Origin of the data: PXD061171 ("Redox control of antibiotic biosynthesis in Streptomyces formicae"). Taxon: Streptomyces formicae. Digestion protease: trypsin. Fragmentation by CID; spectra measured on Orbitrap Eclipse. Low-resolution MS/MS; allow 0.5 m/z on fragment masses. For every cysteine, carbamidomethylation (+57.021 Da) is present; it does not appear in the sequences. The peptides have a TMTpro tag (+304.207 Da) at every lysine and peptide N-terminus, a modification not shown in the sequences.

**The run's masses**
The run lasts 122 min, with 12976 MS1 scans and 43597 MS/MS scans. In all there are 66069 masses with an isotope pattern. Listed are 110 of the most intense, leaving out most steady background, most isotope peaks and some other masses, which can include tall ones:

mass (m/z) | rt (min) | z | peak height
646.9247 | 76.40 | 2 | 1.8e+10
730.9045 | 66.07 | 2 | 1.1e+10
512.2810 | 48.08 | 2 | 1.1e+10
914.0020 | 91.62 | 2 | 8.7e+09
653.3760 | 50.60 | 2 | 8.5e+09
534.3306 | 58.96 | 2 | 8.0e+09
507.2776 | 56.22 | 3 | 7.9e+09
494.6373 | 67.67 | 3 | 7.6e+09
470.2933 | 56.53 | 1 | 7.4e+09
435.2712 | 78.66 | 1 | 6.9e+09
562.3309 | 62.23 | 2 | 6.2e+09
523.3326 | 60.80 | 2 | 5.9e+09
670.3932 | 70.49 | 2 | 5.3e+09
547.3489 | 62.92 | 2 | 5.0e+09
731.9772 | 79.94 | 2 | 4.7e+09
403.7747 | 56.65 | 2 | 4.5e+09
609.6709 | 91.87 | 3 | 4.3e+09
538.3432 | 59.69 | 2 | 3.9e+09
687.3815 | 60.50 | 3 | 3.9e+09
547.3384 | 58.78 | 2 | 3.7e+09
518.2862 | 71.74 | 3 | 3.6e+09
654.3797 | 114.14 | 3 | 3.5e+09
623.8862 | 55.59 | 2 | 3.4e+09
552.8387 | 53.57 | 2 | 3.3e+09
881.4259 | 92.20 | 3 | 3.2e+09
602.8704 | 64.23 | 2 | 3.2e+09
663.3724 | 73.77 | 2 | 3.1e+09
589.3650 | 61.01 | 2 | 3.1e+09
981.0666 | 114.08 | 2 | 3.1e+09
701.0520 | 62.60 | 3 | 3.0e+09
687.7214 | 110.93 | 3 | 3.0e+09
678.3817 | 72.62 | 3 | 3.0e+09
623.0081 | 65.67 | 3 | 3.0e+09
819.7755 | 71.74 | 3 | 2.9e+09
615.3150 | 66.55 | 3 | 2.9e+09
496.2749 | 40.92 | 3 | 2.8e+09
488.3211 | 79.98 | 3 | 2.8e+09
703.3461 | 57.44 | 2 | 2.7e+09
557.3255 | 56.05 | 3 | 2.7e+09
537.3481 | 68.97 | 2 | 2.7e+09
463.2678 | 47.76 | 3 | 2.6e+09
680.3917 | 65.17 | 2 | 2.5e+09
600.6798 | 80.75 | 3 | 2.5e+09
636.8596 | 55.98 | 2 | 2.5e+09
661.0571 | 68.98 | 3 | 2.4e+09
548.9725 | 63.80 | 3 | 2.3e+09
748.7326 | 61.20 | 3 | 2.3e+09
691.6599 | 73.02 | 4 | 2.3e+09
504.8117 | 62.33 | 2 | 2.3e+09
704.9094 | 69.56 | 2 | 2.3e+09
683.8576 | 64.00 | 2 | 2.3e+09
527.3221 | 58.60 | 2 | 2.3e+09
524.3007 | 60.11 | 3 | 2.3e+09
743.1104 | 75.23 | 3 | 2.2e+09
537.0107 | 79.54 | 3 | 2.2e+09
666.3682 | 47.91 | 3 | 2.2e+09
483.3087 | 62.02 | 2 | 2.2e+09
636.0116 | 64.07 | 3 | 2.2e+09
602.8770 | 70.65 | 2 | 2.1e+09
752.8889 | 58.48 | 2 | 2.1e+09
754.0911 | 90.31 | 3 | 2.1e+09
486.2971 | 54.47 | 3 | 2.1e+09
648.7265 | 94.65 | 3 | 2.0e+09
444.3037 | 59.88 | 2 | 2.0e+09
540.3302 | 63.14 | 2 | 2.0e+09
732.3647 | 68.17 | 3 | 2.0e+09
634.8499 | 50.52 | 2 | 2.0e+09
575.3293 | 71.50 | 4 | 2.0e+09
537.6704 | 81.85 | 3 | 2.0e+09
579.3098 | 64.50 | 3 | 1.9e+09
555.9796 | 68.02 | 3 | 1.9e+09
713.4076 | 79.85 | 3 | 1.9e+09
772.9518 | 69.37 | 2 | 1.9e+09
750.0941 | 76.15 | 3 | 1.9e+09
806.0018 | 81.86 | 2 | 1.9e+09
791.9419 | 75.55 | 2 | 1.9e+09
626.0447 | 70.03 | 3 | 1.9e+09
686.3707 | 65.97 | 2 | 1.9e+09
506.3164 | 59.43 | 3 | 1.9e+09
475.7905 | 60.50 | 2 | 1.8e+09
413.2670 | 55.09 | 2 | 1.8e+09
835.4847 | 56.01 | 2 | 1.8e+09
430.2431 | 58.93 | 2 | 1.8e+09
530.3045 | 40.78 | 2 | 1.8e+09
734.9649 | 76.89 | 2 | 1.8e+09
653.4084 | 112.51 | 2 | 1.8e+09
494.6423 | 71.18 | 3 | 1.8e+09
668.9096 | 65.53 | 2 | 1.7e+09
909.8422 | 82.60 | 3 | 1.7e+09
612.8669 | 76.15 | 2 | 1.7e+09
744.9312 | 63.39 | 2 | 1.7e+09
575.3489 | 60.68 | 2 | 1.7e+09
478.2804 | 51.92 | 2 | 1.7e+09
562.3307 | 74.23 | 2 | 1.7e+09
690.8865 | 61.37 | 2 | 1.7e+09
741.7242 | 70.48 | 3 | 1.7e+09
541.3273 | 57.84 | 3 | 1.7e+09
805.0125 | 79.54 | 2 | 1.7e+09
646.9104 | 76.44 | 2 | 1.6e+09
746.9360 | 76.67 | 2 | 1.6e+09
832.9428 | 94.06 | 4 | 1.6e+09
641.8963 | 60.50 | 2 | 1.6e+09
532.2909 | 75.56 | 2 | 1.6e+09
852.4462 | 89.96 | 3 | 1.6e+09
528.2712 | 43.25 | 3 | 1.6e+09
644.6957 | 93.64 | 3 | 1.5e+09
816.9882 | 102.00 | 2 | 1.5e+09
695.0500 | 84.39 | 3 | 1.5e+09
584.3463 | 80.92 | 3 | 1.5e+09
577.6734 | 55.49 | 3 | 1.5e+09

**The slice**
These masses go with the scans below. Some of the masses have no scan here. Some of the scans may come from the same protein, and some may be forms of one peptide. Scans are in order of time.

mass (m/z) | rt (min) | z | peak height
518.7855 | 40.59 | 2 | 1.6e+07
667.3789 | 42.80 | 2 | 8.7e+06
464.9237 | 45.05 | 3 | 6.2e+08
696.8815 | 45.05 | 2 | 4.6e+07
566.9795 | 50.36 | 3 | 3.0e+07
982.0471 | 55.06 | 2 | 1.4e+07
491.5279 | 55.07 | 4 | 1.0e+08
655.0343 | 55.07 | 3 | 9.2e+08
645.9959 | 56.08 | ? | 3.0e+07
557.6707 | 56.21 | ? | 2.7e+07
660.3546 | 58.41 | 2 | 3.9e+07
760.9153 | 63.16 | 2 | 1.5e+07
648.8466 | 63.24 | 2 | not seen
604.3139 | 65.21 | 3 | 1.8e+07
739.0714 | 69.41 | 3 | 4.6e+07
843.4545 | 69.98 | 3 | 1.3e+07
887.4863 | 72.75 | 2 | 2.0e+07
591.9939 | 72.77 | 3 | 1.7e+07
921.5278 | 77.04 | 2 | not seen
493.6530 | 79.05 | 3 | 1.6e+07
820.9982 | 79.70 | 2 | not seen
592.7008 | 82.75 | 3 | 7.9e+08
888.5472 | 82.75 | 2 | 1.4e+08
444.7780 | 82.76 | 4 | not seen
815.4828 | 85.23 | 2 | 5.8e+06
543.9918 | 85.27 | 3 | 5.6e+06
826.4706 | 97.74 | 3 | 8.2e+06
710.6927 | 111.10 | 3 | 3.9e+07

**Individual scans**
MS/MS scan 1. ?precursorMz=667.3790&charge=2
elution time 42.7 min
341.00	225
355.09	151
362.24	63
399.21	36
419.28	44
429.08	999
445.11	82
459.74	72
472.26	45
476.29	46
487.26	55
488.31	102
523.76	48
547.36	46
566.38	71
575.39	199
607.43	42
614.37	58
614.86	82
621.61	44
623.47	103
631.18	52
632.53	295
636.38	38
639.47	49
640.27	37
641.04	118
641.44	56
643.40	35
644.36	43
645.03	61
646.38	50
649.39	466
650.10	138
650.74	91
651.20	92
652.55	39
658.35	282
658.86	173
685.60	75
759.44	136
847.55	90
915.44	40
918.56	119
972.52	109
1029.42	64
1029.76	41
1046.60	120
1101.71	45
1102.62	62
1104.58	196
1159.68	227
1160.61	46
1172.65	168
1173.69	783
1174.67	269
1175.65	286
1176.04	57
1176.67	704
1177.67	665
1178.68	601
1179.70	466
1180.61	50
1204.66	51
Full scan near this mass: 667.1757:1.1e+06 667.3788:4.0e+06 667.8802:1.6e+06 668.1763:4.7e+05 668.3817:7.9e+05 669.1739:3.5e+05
Possible sequences:
1. GGGVSGQAGALR 90%
Peak labels: 362.24 b1, 399.21 y4-NH3, 419.28 b2, 476.29 b3, 487.26 y5, 547.36 a4, 575.39 b4, 644.36 b5-H2O, 658.35 parent-H2O(2+), 759.44 y8, 847.55 b7, 915.44 y10, 918.56 b8, 972.52 y11, 1046.60 b10, 1159.68 b11, 1160.61 b11 M+1

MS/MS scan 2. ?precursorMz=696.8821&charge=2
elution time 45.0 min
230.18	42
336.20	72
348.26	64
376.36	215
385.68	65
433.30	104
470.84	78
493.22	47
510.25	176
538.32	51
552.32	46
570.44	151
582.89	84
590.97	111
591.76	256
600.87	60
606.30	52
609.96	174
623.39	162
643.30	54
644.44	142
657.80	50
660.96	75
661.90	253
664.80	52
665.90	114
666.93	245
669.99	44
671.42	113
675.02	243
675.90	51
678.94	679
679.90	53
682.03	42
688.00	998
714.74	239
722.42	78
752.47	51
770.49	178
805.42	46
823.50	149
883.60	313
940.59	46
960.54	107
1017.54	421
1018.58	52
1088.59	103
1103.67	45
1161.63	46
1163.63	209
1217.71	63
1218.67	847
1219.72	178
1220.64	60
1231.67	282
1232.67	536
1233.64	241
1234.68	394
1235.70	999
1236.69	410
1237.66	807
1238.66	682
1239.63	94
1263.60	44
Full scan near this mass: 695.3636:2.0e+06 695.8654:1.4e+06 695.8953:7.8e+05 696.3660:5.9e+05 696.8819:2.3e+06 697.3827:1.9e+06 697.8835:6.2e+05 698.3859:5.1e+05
Possible sequences:
1. AGHTVIGYDR 99%
Peak labels: 348.26 a1, 376.36 b1, 433.30 b2, 470.84 b7(2+), 493.22 y4-NH3, 510.25 y4, 552.32 b3-H2O, 570.44 b3, 606.30 y5-NH3, 609.96 b9(2+), 623.39 y5, 671.42 b4, 688.00 parent-H2O(2+), 722.42 y6, 752.47 b5-H2O, 770.49 b5, 805.42 y7-H2O, 823.50 y7, 883.60 b6, 940.59 b7, 960.54 y8, 1017.54 y9, 1018.58 y9 M+1, 1103.67 b8, 1218.67 b9, 1219.72 b9 M+1

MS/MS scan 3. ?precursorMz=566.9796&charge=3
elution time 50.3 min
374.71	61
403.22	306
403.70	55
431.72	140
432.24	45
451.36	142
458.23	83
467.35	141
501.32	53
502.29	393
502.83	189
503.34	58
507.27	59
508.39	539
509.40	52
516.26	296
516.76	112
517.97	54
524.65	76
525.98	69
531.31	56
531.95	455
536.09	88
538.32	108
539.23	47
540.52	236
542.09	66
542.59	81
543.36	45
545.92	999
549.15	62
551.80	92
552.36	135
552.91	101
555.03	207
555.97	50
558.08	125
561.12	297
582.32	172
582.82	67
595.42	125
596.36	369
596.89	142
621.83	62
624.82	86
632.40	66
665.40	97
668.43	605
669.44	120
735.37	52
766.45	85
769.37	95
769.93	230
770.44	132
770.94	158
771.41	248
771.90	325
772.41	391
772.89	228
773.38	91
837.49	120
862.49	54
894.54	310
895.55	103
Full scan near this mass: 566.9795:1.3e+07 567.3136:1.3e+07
Possible sequences:
1. GGFVTAGHCGK 99%
Peak labels: 403.22 y4(2+), 431.72 y5(2+), 451.36 y1, 467.35 y6(2+), 508.39 y2, 509.40 y2 M+1, 516.26 b8(2+), 538.32 a3, 561.12 parent-H2O(3+), 596.36 b9(2+), 624.82 b10(2+), 665.40 b4, 668.43 y3, 766.45 b5, 837.49 b6, 862.49 y5, 894.54 b7, 895.55 b7 M+1

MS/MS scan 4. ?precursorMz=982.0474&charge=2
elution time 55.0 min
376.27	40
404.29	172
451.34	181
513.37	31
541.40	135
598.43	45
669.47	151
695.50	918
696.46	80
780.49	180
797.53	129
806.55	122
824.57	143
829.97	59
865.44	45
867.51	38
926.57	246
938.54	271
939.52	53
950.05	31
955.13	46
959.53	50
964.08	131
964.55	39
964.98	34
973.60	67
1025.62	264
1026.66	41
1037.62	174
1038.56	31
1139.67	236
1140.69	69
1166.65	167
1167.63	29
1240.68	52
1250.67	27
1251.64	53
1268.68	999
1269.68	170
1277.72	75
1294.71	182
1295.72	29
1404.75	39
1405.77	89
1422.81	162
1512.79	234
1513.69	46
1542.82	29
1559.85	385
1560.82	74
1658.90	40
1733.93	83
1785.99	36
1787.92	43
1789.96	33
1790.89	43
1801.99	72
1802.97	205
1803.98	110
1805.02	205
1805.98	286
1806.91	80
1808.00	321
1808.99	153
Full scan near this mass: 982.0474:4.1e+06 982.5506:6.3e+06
Possible sequences:
1. VHQQEVNEPFK 99%
Peak labels: 376.27 a1, 404.29 b1, 451.34 y1, 513.37 a2, 541.40 b2, 598.43 y2, 669.47 b3, 695.50 y3, 696.46 y3 M+1, 780.49 b4-NH3, 797.53 b4, 806.55 y4-H2O, 824.57 y4, 926.57 b5, 938.54 y5, 939.52 y5 M+1, 1025.62 b6, 1026.66 b6 M+1, 1037.62 y6, 1038.56 y6 M+1, 1139.67 b7, 1140.69 b7 M+1, 1166.65 y7, 1167.63 y7 M+1, 1240.68 a8, 1250.67 b8-H2O, 1251.64 b8-NH3, 1268.68 b8, 1269.68 b8 M+1, 1277.72 y8-NH3, 1294.71 y8, 1295.72 y8 M+1, 1404.75 y9-H2O, 1405.77 y9-NH3, 1422.81 y9, 1512.79 b10, 1513.69 b10 M+1, 1542.82 y10-NH3, 1559.85 y10, 1560.82 y10 M+1

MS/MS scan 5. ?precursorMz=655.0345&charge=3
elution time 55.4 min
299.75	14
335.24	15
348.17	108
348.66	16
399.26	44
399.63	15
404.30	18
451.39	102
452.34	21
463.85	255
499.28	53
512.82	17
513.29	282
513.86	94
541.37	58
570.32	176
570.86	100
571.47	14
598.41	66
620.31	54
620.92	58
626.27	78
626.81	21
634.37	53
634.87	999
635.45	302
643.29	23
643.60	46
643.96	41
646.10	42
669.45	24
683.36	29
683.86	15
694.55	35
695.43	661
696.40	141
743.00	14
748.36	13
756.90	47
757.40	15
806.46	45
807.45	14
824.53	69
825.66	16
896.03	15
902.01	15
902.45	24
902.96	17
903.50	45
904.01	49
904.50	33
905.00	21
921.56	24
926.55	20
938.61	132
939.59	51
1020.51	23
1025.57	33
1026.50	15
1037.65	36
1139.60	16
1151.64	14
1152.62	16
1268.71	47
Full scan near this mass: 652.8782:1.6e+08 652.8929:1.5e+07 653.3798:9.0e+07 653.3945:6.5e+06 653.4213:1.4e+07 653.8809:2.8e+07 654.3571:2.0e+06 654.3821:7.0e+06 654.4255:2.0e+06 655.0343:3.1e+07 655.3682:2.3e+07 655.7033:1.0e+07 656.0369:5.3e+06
Same neutral mass as scan 4, at another charge and at about the same time. Recurring here: that scan's b6, b8, y1, y2, y3, y4, y5 and y6.
Possible sequences:
1. VHQQEVNEPFK 99%
Peak labels: 348.17 y3(2+), 399.26 b4(2+), 404.30 b1, 451.39 y1, 452.34 y1 M+1, 463.85 b5(2+), 513.29 b6(2+) or a2, 541.37 b2, 570.32 b7(2+), 598.41 y2, 634.87 b8(2+), 669.45 b3, 683.36 b9(2+), 695.43 y3, 696.40 y3 M+1, 756.90 b10(2+), 806.46 y4-H2O, 807.45 y4-H2O M+1, 824.53 y4, 825.66 y4 M+1, 921.56 y5-NH3, 926.55 b5, 938.61 y5, 939.59 y5 M+1, 1025.57 b6, 1026.50 b6 M+1, 1037.65 y6, 1268.71 b8

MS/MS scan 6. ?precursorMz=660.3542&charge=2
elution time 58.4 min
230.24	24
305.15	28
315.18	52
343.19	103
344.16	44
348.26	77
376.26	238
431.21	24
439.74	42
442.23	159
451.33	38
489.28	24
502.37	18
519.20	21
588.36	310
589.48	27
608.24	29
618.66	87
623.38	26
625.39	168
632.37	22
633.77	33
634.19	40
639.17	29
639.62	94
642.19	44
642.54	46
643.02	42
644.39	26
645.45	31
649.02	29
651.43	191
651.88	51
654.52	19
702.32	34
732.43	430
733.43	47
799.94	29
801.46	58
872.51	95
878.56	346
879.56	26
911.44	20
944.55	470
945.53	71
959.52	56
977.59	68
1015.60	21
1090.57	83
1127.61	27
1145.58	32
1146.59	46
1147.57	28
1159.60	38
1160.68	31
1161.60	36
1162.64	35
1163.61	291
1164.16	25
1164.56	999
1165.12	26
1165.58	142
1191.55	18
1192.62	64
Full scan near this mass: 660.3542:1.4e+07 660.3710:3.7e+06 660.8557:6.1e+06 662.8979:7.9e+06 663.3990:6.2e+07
Possible sequences:
1. APDNVASWR 99%
Peak labels: 343.19 y2-H2O, 348.26 a1, 376.26 b1, 431.21 y3-NH3, 519.20 y4, 588.36 b3, 589.48 b3 M+1, 651.43 parent-H2O(2+), 702.32 b4, 732.43 y6, 733.43 y6 M+1, 801.46 b5, 872.51 b6, 944.55 y8, 945.53 y8 M+1, 959.52 b7, 1127.61 b8-H2O, 1145.58 b8

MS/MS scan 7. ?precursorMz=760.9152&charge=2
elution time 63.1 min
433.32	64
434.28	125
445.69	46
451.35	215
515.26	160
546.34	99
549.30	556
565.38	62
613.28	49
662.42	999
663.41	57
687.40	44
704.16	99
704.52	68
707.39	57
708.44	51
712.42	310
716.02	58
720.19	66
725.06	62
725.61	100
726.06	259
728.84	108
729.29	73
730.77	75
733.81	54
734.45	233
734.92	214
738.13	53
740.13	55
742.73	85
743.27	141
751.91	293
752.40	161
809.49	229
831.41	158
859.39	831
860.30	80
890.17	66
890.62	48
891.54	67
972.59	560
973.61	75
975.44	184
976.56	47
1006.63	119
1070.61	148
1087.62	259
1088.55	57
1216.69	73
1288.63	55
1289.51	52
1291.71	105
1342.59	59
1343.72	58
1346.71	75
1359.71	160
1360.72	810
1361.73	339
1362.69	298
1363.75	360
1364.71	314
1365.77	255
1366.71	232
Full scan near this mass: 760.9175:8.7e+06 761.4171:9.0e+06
Possible sequences:
1. EDYFPNK 99%
Peak labels: 433.32 y1-H2O, 434.28 b1, 451.35 y1, 549.30 b2, 565.38 y2, 662.42 y3, 663.41 y3 M+1, 712.42 b3, 751.91 parent-H2O(2+), 809.49 y4, 831.41 a4, 859.39 b4, 860.30 b4 M+1, 972.59 y5, 973.61 y5 M+1, 1070.61 b6 or y6-NH3, 1087.62 y6, 1088.55 y6 M+1

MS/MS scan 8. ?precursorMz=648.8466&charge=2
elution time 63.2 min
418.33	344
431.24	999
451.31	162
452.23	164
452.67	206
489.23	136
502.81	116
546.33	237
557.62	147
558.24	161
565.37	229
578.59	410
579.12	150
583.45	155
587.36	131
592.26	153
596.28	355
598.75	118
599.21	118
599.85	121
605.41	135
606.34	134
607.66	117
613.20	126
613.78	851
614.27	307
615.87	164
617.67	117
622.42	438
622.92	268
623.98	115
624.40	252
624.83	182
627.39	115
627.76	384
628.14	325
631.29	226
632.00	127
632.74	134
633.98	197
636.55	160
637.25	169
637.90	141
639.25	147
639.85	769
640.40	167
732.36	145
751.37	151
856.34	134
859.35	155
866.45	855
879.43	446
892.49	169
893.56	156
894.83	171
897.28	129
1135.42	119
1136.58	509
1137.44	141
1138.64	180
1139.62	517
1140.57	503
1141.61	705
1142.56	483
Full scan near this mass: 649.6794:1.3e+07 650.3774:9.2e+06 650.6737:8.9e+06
Possible sequences:
1. LFGEDANAR 98%
Peak labels: 418.33 b1, 431.24 y4, 546.33 y5, 565.37 b2, 622.42 b3, 639.85 parent-H2O(2+), 732.36 y7, 751.37 b4, 866.45 b5, 879.43 y8

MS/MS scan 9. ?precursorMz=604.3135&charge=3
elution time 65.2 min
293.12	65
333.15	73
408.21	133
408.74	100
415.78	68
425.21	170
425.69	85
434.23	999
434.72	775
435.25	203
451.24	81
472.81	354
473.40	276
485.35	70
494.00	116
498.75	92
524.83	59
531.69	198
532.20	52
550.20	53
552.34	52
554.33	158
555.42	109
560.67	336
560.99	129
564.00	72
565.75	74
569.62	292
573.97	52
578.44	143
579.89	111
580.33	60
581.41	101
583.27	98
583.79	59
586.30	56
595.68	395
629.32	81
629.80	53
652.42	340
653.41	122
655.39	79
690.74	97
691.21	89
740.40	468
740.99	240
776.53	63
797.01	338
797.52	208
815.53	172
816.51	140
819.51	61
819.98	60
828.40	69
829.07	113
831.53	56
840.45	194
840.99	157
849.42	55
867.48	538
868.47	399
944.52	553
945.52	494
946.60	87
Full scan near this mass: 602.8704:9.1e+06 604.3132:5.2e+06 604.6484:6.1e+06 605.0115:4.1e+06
Possible sequences:
1. LYAYEPDTPGAGPR 80%
Peak labels: 434.23 y9(2+), 498.75 y10(2+), 554.33 y6, 580.33 y11(2+), 581.41 b2, 629.32 b8(2+), 652.42 b3, 653.41 b3 M+1, 655.39 y7, 797.52 b4-H2O, 815.53 b4, 849.42 y9-H2O, 867.48 y9, 944.52 b5

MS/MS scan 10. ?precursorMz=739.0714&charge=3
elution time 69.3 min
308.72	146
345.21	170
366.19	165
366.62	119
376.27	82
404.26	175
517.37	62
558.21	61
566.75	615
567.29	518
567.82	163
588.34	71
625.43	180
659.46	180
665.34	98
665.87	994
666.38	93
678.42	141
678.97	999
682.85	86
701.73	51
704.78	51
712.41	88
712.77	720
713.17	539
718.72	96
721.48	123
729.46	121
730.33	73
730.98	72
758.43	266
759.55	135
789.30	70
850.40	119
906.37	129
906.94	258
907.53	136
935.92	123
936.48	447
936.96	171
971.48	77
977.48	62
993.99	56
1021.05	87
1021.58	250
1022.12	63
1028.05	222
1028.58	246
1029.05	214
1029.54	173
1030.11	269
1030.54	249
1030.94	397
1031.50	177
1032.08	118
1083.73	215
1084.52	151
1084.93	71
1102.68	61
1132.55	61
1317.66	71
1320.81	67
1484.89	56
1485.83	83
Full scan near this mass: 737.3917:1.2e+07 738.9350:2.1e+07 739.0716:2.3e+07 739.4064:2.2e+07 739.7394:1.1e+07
Possible sequences:
1. VIAAVPLDGSAADDRDAVR 99%
Peak labels: 308.72 y5(2+), 345.21 y3, 366.19 y6(2+), 376.27 a1, 404.26 b1, 517.37 b2, 566.75 y11(2+), 588.34 b3, 659.46 b4, 729.46 y14(2+), 758.43 b5, 759.55 b5 M+1, 850.40 y17(2+), 906.94 y18(2+), 936.48 b16(2+), 1021.05 b18(2+), 1083.73 b8, 1132.55 y11, 1484.89 b13

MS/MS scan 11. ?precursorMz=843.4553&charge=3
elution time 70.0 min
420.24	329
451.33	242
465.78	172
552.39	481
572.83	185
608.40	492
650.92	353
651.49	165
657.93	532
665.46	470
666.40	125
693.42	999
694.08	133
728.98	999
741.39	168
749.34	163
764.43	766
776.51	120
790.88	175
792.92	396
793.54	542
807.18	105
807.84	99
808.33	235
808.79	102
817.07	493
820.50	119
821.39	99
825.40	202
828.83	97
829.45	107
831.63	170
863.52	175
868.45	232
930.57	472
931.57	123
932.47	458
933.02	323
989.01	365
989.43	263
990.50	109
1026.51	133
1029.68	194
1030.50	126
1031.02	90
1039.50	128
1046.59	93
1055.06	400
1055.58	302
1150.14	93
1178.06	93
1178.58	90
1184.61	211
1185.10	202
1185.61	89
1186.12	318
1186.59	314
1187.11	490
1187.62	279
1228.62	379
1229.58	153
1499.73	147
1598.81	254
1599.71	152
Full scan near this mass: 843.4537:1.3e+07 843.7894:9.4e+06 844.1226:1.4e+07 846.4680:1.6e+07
Possible sequences:
1. N[Deamidated]ETVNYSDGTIVHQLTK 95%
Peak labels: 420.24 b1, 451.33 y1, 465.78 y5(2+), 552.39 y2, 650.92 y9(2+), 665.46 y3, 666.40 y3 M+1, 694.08 b10(2+), 741.39 b11-H2O(2+), 749.34 b4, 776.51 y4-NH3, 790.88 b12-H2O(2+), 793.54 y4, 863.52 b5, 868.45 b13(2+), 930.57 y5, 931.57 y5 M+1, 932.47 b14(2+), 989.01 b15(2+), 1026.51 b6, 1029.68 y6, 1030.50 y6 M+1, 1039.50 b16(2+), 1055.06 y16(2+), 1228.62 b8, 1229.58 b8 M+1, 1499.73 b11, 1598.81 b12, 1599.71 b12 M+1

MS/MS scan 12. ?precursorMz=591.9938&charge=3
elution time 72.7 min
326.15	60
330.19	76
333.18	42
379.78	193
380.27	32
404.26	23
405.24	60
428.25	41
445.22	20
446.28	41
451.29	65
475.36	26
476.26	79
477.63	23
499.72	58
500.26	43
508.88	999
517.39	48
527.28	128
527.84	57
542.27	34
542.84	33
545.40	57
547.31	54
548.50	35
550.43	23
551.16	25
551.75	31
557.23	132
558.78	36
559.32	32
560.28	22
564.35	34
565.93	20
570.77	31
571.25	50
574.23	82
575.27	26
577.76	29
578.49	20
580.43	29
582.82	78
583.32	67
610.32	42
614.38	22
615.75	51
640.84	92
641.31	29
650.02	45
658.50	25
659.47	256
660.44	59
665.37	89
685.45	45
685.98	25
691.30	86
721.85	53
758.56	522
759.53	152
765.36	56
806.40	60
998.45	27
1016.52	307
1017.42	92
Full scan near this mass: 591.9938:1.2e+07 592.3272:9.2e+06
Compared with scan 10, the neutral mass is about 441.23 Da lighter. Shared peaks include that scan's b2, b4 and b5. Shifted by that mass, divided by the ion's charge: scan 10's y11 to 691.30 (y7 here), y14(2+) to 508.88 (y10(2+) here).
Possible sequences:
1. VIAAVPLDGSAADDR 99%
Peak labels: 379.78 b5(2+), 405.24 y3, 476.26 y4, 508.88 y10(2+), 517.39 b2, 547.31 y5, 640.84 b11-H2O(2+), 659.47 b4, 660.44 b4 M+1, 691.30 y7, 758.56 b5, 759.53 b5 M+1, 806.40 y8, 1016.52 y10, 1017.42 y10 M+1

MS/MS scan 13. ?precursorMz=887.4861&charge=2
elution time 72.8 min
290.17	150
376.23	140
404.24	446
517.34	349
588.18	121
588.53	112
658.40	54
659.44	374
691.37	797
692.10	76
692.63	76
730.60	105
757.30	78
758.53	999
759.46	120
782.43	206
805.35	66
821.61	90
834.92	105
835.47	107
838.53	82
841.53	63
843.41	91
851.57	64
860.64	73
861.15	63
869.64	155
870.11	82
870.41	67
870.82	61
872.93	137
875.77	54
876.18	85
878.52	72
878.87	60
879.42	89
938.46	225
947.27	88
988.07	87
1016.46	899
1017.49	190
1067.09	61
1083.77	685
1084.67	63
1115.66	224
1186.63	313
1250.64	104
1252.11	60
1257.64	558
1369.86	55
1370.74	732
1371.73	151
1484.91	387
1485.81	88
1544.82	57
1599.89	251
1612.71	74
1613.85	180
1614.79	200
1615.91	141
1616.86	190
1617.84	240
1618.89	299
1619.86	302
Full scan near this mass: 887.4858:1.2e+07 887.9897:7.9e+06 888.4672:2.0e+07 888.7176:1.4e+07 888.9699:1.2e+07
The same neutral mass as scan 12, in a different charge state and at about the same time. Shared peaks include scan 12's b2, b4, b5, y7 and y10.
Possible sequences:
1. VIAAVPLDGSAADDR 99%
Peak labels: 290.17 y2, 376.23 a1, 404.24 b1, 517.34 b2, 588.53 b3, 659.44 b4, 691.37 y7, 730.60 a5, 758.53 b5, 759.46 b5 M+1, 838.53 b6-NH3, 878.52 parent-H2O(2+), 1016.46 y10, 1017.49 y10 M+1, 1083.77 b8, 1084.67 b8 M+1, 1115.66 y11, 1186.63 y12, 1257.64 y13, 1369.86 b12, 1370.74 y14, 1371.73 y14 M+1, 1484.91 b13, 1485.81 b13 M+1, 1599.89 b14

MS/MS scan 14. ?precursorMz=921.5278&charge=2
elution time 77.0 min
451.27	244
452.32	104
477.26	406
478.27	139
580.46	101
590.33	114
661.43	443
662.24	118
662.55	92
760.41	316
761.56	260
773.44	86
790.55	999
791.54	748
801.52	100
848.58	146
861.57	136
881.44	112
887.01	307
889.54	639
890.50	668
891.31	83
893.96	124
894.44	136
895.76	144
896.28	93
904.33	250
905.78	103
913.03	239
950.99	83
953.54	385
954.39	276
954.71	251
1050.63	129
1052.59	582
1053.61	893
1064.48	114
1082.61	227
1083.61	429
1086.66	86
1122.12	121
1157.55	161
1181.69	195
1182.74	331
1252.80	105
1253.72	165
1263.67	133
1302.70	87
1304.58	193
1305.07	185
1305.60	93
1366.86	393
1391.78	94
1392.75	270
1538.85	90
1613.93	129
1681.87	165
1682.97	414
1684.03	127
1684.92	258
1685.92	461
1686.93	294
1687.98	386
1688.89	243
Possible sequences:
1. GDLAVEYPLEK 99%
Peak labels: 451.27 y1, 477.26 b2, 478.27 b2 M+1, 580.46 y2, 590.33 b3, 661.43 b4, 662.24 b4 M+1, 760.41 b5, 773.44 y4-NH3, 790.55 y4, 861.57 a6, 889.54 b6, 953.54 y5, 954.39 y5 M+1, 1052.59 b7, 1082.61 y6, 1181.69 y7, 1252.80 y8, 1391.78 b10

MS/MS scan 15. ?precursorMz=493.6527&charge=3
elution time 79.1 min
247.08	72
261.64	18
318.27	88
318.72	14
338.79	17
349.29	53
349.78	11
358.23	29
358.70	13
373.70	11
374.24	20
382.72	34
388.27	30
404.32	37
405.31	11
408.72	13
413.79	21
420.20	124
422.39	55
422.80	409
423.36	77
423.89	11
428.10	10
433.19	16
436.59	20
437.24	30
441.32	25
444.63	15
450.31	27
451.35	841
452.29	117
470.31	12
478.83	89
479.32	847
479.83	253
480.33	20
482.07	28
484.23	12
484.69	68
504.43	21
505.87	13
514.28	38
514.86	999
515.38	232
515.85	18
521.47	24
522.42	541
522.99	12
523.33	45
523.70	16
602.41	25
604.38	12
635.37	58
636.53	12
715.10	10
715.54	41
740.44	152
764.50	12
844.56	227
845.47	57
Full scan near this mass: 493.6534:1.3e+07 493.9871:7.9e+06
Possible sequences:
1. VPTLELAK 99%
Peak labels: 318.27 y3(2+), 349.29 b4-H2O(2+), 358.23 b4(2+), 382.72 y4(2+), 404.32 b1, 405.31 b1 M+1, 413.79 b5-H2O(2+), 422.80 b5(2+), 451.35 y1, 452.29 y1 M+1, 479.32 b6(2+), 504.43 y2-H2O, 514.86 b7(2+), 522.42 y2, 602.41 b3, 635.37 y3, 636.53 y3 M+1, 715.54 b4, 844.56 b5, 845.47 b5 M+1

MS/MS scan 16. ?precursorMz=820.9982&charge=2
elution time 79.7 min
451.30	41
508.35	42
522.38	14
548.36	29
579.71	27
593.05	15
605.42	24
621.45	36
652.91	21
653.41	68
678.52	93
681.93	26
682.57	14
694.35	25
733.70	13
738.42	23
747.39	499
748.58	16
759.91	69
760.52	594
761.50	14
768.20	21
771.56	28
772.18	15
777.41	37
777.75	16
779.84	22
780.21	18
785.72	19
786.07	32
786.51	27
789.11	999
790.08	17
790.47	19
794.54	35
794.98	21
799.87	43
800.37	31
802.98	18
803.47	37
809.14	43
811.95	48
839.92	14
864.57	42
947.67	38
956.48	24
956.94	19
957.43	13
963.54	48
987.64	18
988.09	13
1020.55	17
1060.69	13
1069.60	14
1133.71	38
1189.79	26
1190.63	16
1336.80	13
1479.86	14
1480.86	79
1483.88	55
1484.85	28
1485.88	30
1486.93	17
Possible sequences:
1. M[Oxidation]ELGLVGLGK 99%
Peak labels: 451.30 y1, 508.35 y2, 621.45 y3, 678.52 y4, 694.35 b3, 760.52 y5-NH3, 761.50 y5-NH3 M+1, 864.57 b5, 947.67 y7, 963.54 b6, 1020.55 b7, 1133.71 b8, 1189.79 y9

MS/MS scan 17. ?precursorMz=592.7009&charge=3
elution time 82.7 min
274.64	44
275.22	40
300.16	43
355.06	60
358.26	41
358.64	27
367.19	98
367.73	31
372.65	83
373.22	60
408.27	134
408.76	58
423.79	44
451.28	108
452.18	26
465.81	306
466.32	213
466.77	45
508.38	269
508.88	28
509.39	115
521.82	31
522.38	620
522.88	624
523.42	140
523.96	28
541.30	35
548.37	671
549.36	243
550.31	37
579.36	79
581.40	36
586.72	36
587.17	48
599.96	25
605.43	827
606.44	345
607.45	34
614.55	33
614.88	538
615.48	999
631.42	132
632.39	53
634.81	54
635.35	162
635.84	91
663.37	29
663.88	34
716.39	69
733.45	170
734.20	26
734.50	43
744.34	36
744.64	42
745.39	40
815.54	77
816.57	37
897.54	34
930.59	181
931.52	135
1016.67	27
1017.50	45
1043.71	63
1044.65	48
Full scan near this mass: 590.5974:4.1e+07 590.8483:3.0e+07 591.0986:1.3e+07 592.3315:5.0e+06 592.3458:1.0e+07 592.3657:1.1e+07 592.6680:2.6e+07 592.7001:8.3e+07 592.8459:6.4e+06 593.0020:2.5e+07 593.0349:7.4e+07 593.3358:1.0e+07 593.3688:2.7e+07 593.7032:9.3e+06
Possible sequences:
1. AVGVLADLQGPK 99%
Peak labels: 367.19 y4(2+), 408.27 b6(2+), 423.79 y5(2+), 451.28 y1, 452.18 y1 M+1, 465.81 b7(2+), 522.38 b8(2+), 548.37 y2, 549.36 y2 M+1, 605.43 y3, 606.44 y3 M+1, 614.88 b10(2+), 631.42 b4, 632.39 b4 M+1, 663.37 b11(2+), 733.45 y4, 744.64 b5, 815.54 b6, 816.57 b6 M+1, 930.59 b7, 931.52 b7 M+1, 1043.71 b8, 1044.65 b8 M+1

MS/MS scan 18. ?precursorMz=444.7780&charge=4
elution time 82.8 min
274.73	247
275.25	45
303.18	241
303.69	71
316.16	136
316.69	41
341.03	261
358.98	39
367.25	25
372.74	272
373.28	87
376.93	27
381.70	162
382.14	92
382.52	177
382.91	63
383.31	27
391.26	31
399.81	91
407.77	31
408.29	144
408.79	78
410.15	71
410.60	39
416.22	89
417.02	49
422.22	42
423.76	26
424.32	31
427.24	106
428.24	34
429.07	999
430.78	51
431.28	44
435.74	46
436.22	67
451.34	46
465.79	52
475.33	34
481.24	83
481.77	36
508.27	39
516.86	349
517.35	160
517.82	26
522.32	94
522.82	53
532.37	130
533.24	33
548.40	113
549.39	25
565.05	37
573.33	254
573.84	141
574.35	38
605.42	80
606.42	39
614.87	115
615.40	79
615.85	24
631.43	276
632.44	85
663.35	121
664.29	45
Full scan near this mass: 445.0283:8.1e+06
The same neutral mass as scan 17, in a different charge state and at about the same time. Recurring here: scan 17's b4, b6(2+), b8(2+), b10(2+), b11(2+), y1, y2 and y3.
Possible sequences:
1. AVGVLADLQGPK 99%
Peak labels: 408.29 b6(2+), 451.34 y1, 475.33 b2, 481.24 y6(2+), 516.86 y7(2+), 522.32 b8(2+), 532.37 b3, 533.24 b3 M+1, 548.40 y2, 549.39 y2 M+1, 573.33 y8(2+), 605.42 y3, 606.42 y3 M+1, 614.87 b10(2+), 631.43 b4, 632.44 b4 M+1, 663.35 b11(2+)

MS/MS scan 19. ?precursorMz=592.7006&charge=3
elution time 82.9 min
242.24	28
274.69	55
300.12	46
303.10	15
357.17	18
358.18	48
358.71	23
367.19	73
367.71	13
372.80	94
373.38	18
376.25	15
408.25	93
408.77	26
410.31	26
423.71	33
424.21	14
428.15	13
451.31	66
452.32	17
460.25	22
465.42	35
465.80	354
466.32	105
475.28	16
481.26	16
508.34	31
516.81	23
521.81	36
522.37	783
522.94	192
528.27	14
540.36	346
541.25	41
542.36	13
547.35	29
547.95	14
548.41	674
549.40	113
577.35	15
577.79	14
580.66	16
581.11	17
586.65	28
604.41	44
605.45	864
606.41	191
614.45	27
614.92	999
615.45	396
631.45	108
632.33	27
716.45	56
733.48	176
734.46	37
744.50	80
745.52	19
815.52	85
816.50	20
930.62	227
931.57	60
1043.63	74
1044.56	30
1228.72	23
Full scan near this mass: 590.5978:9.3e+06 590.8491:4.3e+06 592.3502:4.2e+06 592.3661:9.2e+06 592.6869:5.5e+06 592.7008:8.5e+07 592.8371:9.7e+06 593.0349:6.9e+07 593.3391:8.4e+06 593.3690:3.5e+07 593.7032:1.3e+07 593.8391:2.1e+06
The same precursor as scan 17 and at about the same time. The peaks in common include scan 17's b8(2+), b10(2+), y1, y2, y3, y4, y4(2+) and y5(2+).
Possible sequences:
1. AVGVLADLQGPK 99%
Peak labels: 274.69 y2(2+), 367.19 y4(2+), 372.80 b5(2+), 376.25 b1, 408.25 b6(2+), 423.71 y5(2+), 451.31 y1, 452.32 y1 M+1, 465.80 b7(2+), 516.81 y7(2+), 522.37 b8(2+), 548.41 y2, 549.40 y2 M+1, 605.45 y3, 606.41 y3 M+1, 614.92 b10(2+), 631.45 b4, 632.33 b4 M+1, 733.48 y4, 734.46 y4 M+1, 744.50 b5, 745.52 b5 M+1, 815.52 b6, 816.50 b6 M+1, 930.62 b7, 931.57 b7 M+1, 1043.63 b8, 1044.56 b8 M+1, 1228.72 b10

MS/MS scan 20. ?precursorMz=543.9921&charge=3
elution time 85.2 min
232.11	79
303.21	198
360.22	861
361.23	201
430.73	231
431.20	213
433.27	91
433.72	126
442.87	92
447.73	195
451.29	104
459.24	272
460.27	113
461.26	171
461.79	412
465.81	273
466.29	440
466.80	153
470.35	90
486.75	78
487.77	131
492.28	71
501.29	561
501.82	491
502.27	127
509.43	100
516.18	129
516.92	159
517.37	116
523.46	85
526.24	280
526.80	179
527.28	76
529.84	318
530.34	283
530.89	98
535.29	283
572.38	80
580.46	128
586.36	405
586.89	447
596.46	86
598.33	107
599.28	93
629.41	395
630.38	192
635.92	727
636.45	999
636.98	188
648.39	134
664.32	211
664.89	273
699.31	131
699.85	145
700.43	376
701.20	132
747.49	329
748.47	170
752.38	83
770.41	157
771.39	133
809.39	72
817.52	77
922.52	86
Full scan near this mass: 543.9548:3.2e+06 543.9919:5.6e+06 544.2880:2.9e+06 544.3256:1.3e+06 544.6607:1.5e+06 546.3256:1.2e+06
Possible sequences:
1. AGEVVGLAGLVGAGR 99%
Peak labels: 232.11 y2, 303.21 y3, 360.22 y4, 361.23 y4 M+1, 433.27 b2, 459.24 y5, 460.27 y5 M+1, 465.81 b7(2+), 492.28 b8-H2O(2+), 501.29 b8(2+), 529.84 b9(2+), 572.38 y6, 586.36 b10(2+), 629.41 y7, 630.38 y7 M+1, 635.92 b11(2+), 664.89 b12(2+), 699.85 b13(2+), 700.43 y8, 817.52 b6

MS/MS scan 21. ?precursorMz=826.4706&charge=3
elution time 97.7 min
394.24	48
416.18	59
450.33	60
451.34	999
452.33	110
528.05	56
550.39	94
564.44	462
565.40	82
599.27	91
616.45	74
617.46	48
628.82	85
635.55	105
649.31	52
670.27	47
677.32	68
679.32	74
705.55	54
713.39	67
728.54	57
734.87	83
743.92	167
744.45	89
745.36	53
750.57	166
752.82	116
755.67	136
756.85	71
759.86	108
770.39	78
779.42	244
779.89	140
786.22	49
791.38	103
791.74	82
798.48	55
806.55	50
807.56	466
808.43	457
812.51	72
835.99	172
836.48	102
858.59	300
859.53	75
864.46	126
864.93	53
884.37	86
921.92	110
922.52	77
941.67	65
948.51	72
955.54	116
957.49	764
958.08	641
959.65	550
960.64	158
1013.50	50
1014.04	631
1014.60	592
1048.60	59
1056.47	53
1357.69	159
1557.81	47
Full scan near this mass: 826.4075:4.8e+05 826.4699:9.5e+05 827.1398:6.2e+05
Possible sequences:
1. LVVELTPDEADALGDALK 99%
Peak labels: 451.34 y1, 452.33 y1 M+1, 564.44 y2, 565.40 y2 M+1, 616.45 b3, 635.55 y3, 677.32 b10-H2O(2+), 734.87 b11-H2O(2+), 743.92 b11(2+), 750.57 y4, 759.86 y12(2+), 770.39 b12-H2O(2+), 779.42 b12(2+), 807.56 y5, 835.99 b13(2+), 858.59 b5, 859.53 b5 M+1, 864.46 b14(2+), 921.92 b15(2+), 941.67 b6-H2O, 948.51 b16-H2O(2+), 957.49 b16(2+), 959.65 b6, 960.64 b6 M+1, 1014.04 b17(2+), 1557.81 b12

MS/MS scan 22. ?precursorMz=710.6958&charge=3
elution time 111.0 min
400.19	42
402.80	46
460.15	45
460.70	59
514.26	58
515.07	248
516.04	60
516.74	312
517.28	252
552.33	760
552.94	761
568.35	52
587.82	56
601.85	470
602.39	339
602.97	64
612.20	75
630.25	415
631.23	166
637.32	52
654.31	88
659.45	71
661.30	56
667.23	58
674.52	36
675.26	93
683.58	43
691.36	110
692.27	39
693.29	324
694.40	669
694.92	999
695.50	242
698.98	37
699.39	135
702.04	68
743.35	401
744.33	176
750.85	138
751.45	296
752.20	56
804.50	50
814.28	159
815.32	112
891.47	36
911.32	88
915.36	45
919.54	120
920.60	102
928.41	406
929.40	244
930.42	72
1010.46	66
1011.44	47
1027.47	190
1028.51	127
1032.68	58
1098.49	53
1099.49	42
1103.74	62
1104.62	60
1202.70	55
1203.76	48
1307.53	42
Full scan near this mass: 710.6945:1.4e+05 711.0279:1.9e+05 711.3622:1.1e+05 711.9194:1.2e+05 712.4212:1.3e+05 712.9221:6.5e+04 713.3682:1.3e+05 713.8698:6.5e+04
Possible sequences:
1. SWLLDLAVNALDDDEH 99%
Peak labels: 400.19 y3, 514.26 y9(2+), 515.07 y4, 516.04 y4 M+1, 552.33 b7(2+), 601.85 b8(2+), 612.20 y5-H2O, 630.25 y5, 631.23 y5 M+1, 691.36 b3, 692.27 b3 M+1, 694.40 b10(2+), 743.35 y6, 744.33 y6 M+1, 750.85 b11(2+), 804.50 b4, 814.28 y7, 911.32 y8-NH3, 919.54 b5, 928.41 y8, 929.40 y8 M+1, 1010.46 y9-NH3, 1011.44 y9-NH3 M+1, 1027.47 y9, 1028.51 y9 M+1, 1032.68 b6, 1098.49 y10, 1099.49 y10 M+1, 1103.74 b7, 1202.70 b8, 1203.76 b8 M+1

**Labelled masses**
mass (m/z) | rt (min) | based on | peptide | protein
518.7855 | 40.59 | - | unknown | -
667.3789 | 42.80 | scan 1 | GGGVSGQAGALR | rpsI
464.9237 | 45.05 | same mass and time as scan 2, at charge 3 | AGHTVIGYDR | 6-phosphogluconate dehydrogenase, decarboxylating (A0A291QBT1)
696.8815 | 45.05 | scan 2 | AGHTVIGYDR | 6-phosphogluconate dehydrogenase, decarboxylating (A0A291QBT1)
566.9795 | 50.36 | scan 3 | GGFVTAGHCGK | Streptogrisin-C (Serine protease C) (SGPC) (A0A291QHT4)
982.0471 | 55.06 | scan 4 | VHQQEVNEPFK | rpsI
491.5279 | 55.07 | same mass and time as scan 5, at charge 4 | VHQQEVNEPFK | rpsI
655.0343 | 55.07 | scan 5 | VHQQEVNEPFK | rpsI
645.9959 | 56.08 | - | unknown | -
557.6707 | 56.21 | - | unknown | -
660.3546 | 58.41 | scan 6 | APDNVASWR | Streptogrisin-C (Serine protease C) (SGPC) (A0A291QHT4)
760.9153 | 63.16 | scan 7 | EDYFPNK | rpsI
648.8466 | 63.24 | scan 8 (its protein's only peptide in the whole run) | LFGEDANAR | Squalene cyclase C-terminal domain-containing protein (A0A291QIN7) (rests on one peptide)
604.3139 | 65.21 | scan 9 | LYAYEPDTPGAGPR (uncertain) | Putative acyl-peptide hydrolase (A0A291QK62), if the peptide is right
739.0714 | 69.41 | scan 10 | VIAAVPLDGSAADDRDAVR | Putative acyl-peptide hydrolase (A0A291QK62)
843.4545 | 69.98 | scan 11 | N[Deamidated]ETVNYSDGTIVHQLTK | Streptogrisin-C (Serine protease C) (SGPC) (A0A291QHT4)
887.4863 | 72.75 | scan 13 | VIAAVPLDGSAADDR | Putative acyl-peptide hydrolase (A0A291QK62)
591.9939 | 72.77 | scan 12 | VIAAVPLDGSAADDR | Putative acyl-peptide hydrolase (A0A291QK62)
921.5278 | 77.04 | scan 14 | GDLAVEYPLEK | Pyruvate kinase (A0A291QGB3)
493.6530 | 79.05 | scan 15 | VPTLELAK | Putative acyl-peptide hydrolase (A0A291QK62)
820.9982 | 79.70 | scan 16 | M[Oxidation]ELGLVGLGK | 6-phosphogluconate dehydrogenase, decarboxylating (A0A291QBT1)
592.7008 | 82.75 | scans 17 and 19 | AVGVLADLQGPK | Pyruvate kinase (A0A291QGB3)
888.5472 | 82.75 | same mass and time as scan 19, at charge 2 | AVGVLADLQGPK | Pyruvate kinase (A0A291QGB3)
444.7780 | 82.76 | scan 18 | AVGVLADLQGPK | Pyruvate kinase (A0A291QGB3)
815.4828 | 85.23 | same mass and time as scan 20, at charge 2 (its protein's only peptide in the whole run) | AGEVVGLAGLVGAGR | Ribose ABC transport system, ATP-binding protein RbsA (A0A291QIB3) (rests on one peptide)
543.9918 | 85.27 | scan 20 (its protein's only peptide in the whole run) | AGEVVGLAGLVGAGR | Ribose ABC transport system, ATP-binding protein RbsA (A0A291QIB3) (rests on one peptide)
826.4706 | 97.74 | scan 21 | LVVELTPDEADALGDALK | DUF3117 domain-containing protein (A0ABY3WHQ3)
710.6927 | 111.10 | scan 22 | SWLLDLAVNALDDDEH | 6-phosphogluconate dehydrogenase, decarboxylating (A0A291QBT1)

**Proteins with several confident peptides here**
- Scans 1, 4, 5 and 7: 3 peptides of Small ribosomal subunit protein uS9 (rpsI, A0A291QEA9). These scans cover residues 78-95 and 111-122 of its 173 residues.
- Scans 2, 16 and 22: 3 peptides of 6-phosphogluconate dehydrogenase, decarboxylating (KY5_4064, A0A291QBT1). These scans cover residues 1-10, 22-31 and 209-224 of its 291 residues.
- Scans 3, 6 and 11: 3 peptides of Streptogrisin-C (Serine protease C) (SGPC) (KY5_6144, A0A291QHT4). These scans cover residues 149-157, 231-241 and 323-339 of its 395 residues.
- Scans 10, 12, 13 and 15: 3 peptides of Putative acyl-peptide hydrolase (KY5_6825, A0A291QK62). These scans cover residues 160-178 and 655-662 of its 662 residues. Scan 9 may belong here too.
- Scans 14, 17, 18 and 19: 2 peptides of Pyruvate kinase (KY5_5549c, A0A291QGB3). These scans cover residues 60-71 and 242-252 of its 476 residues.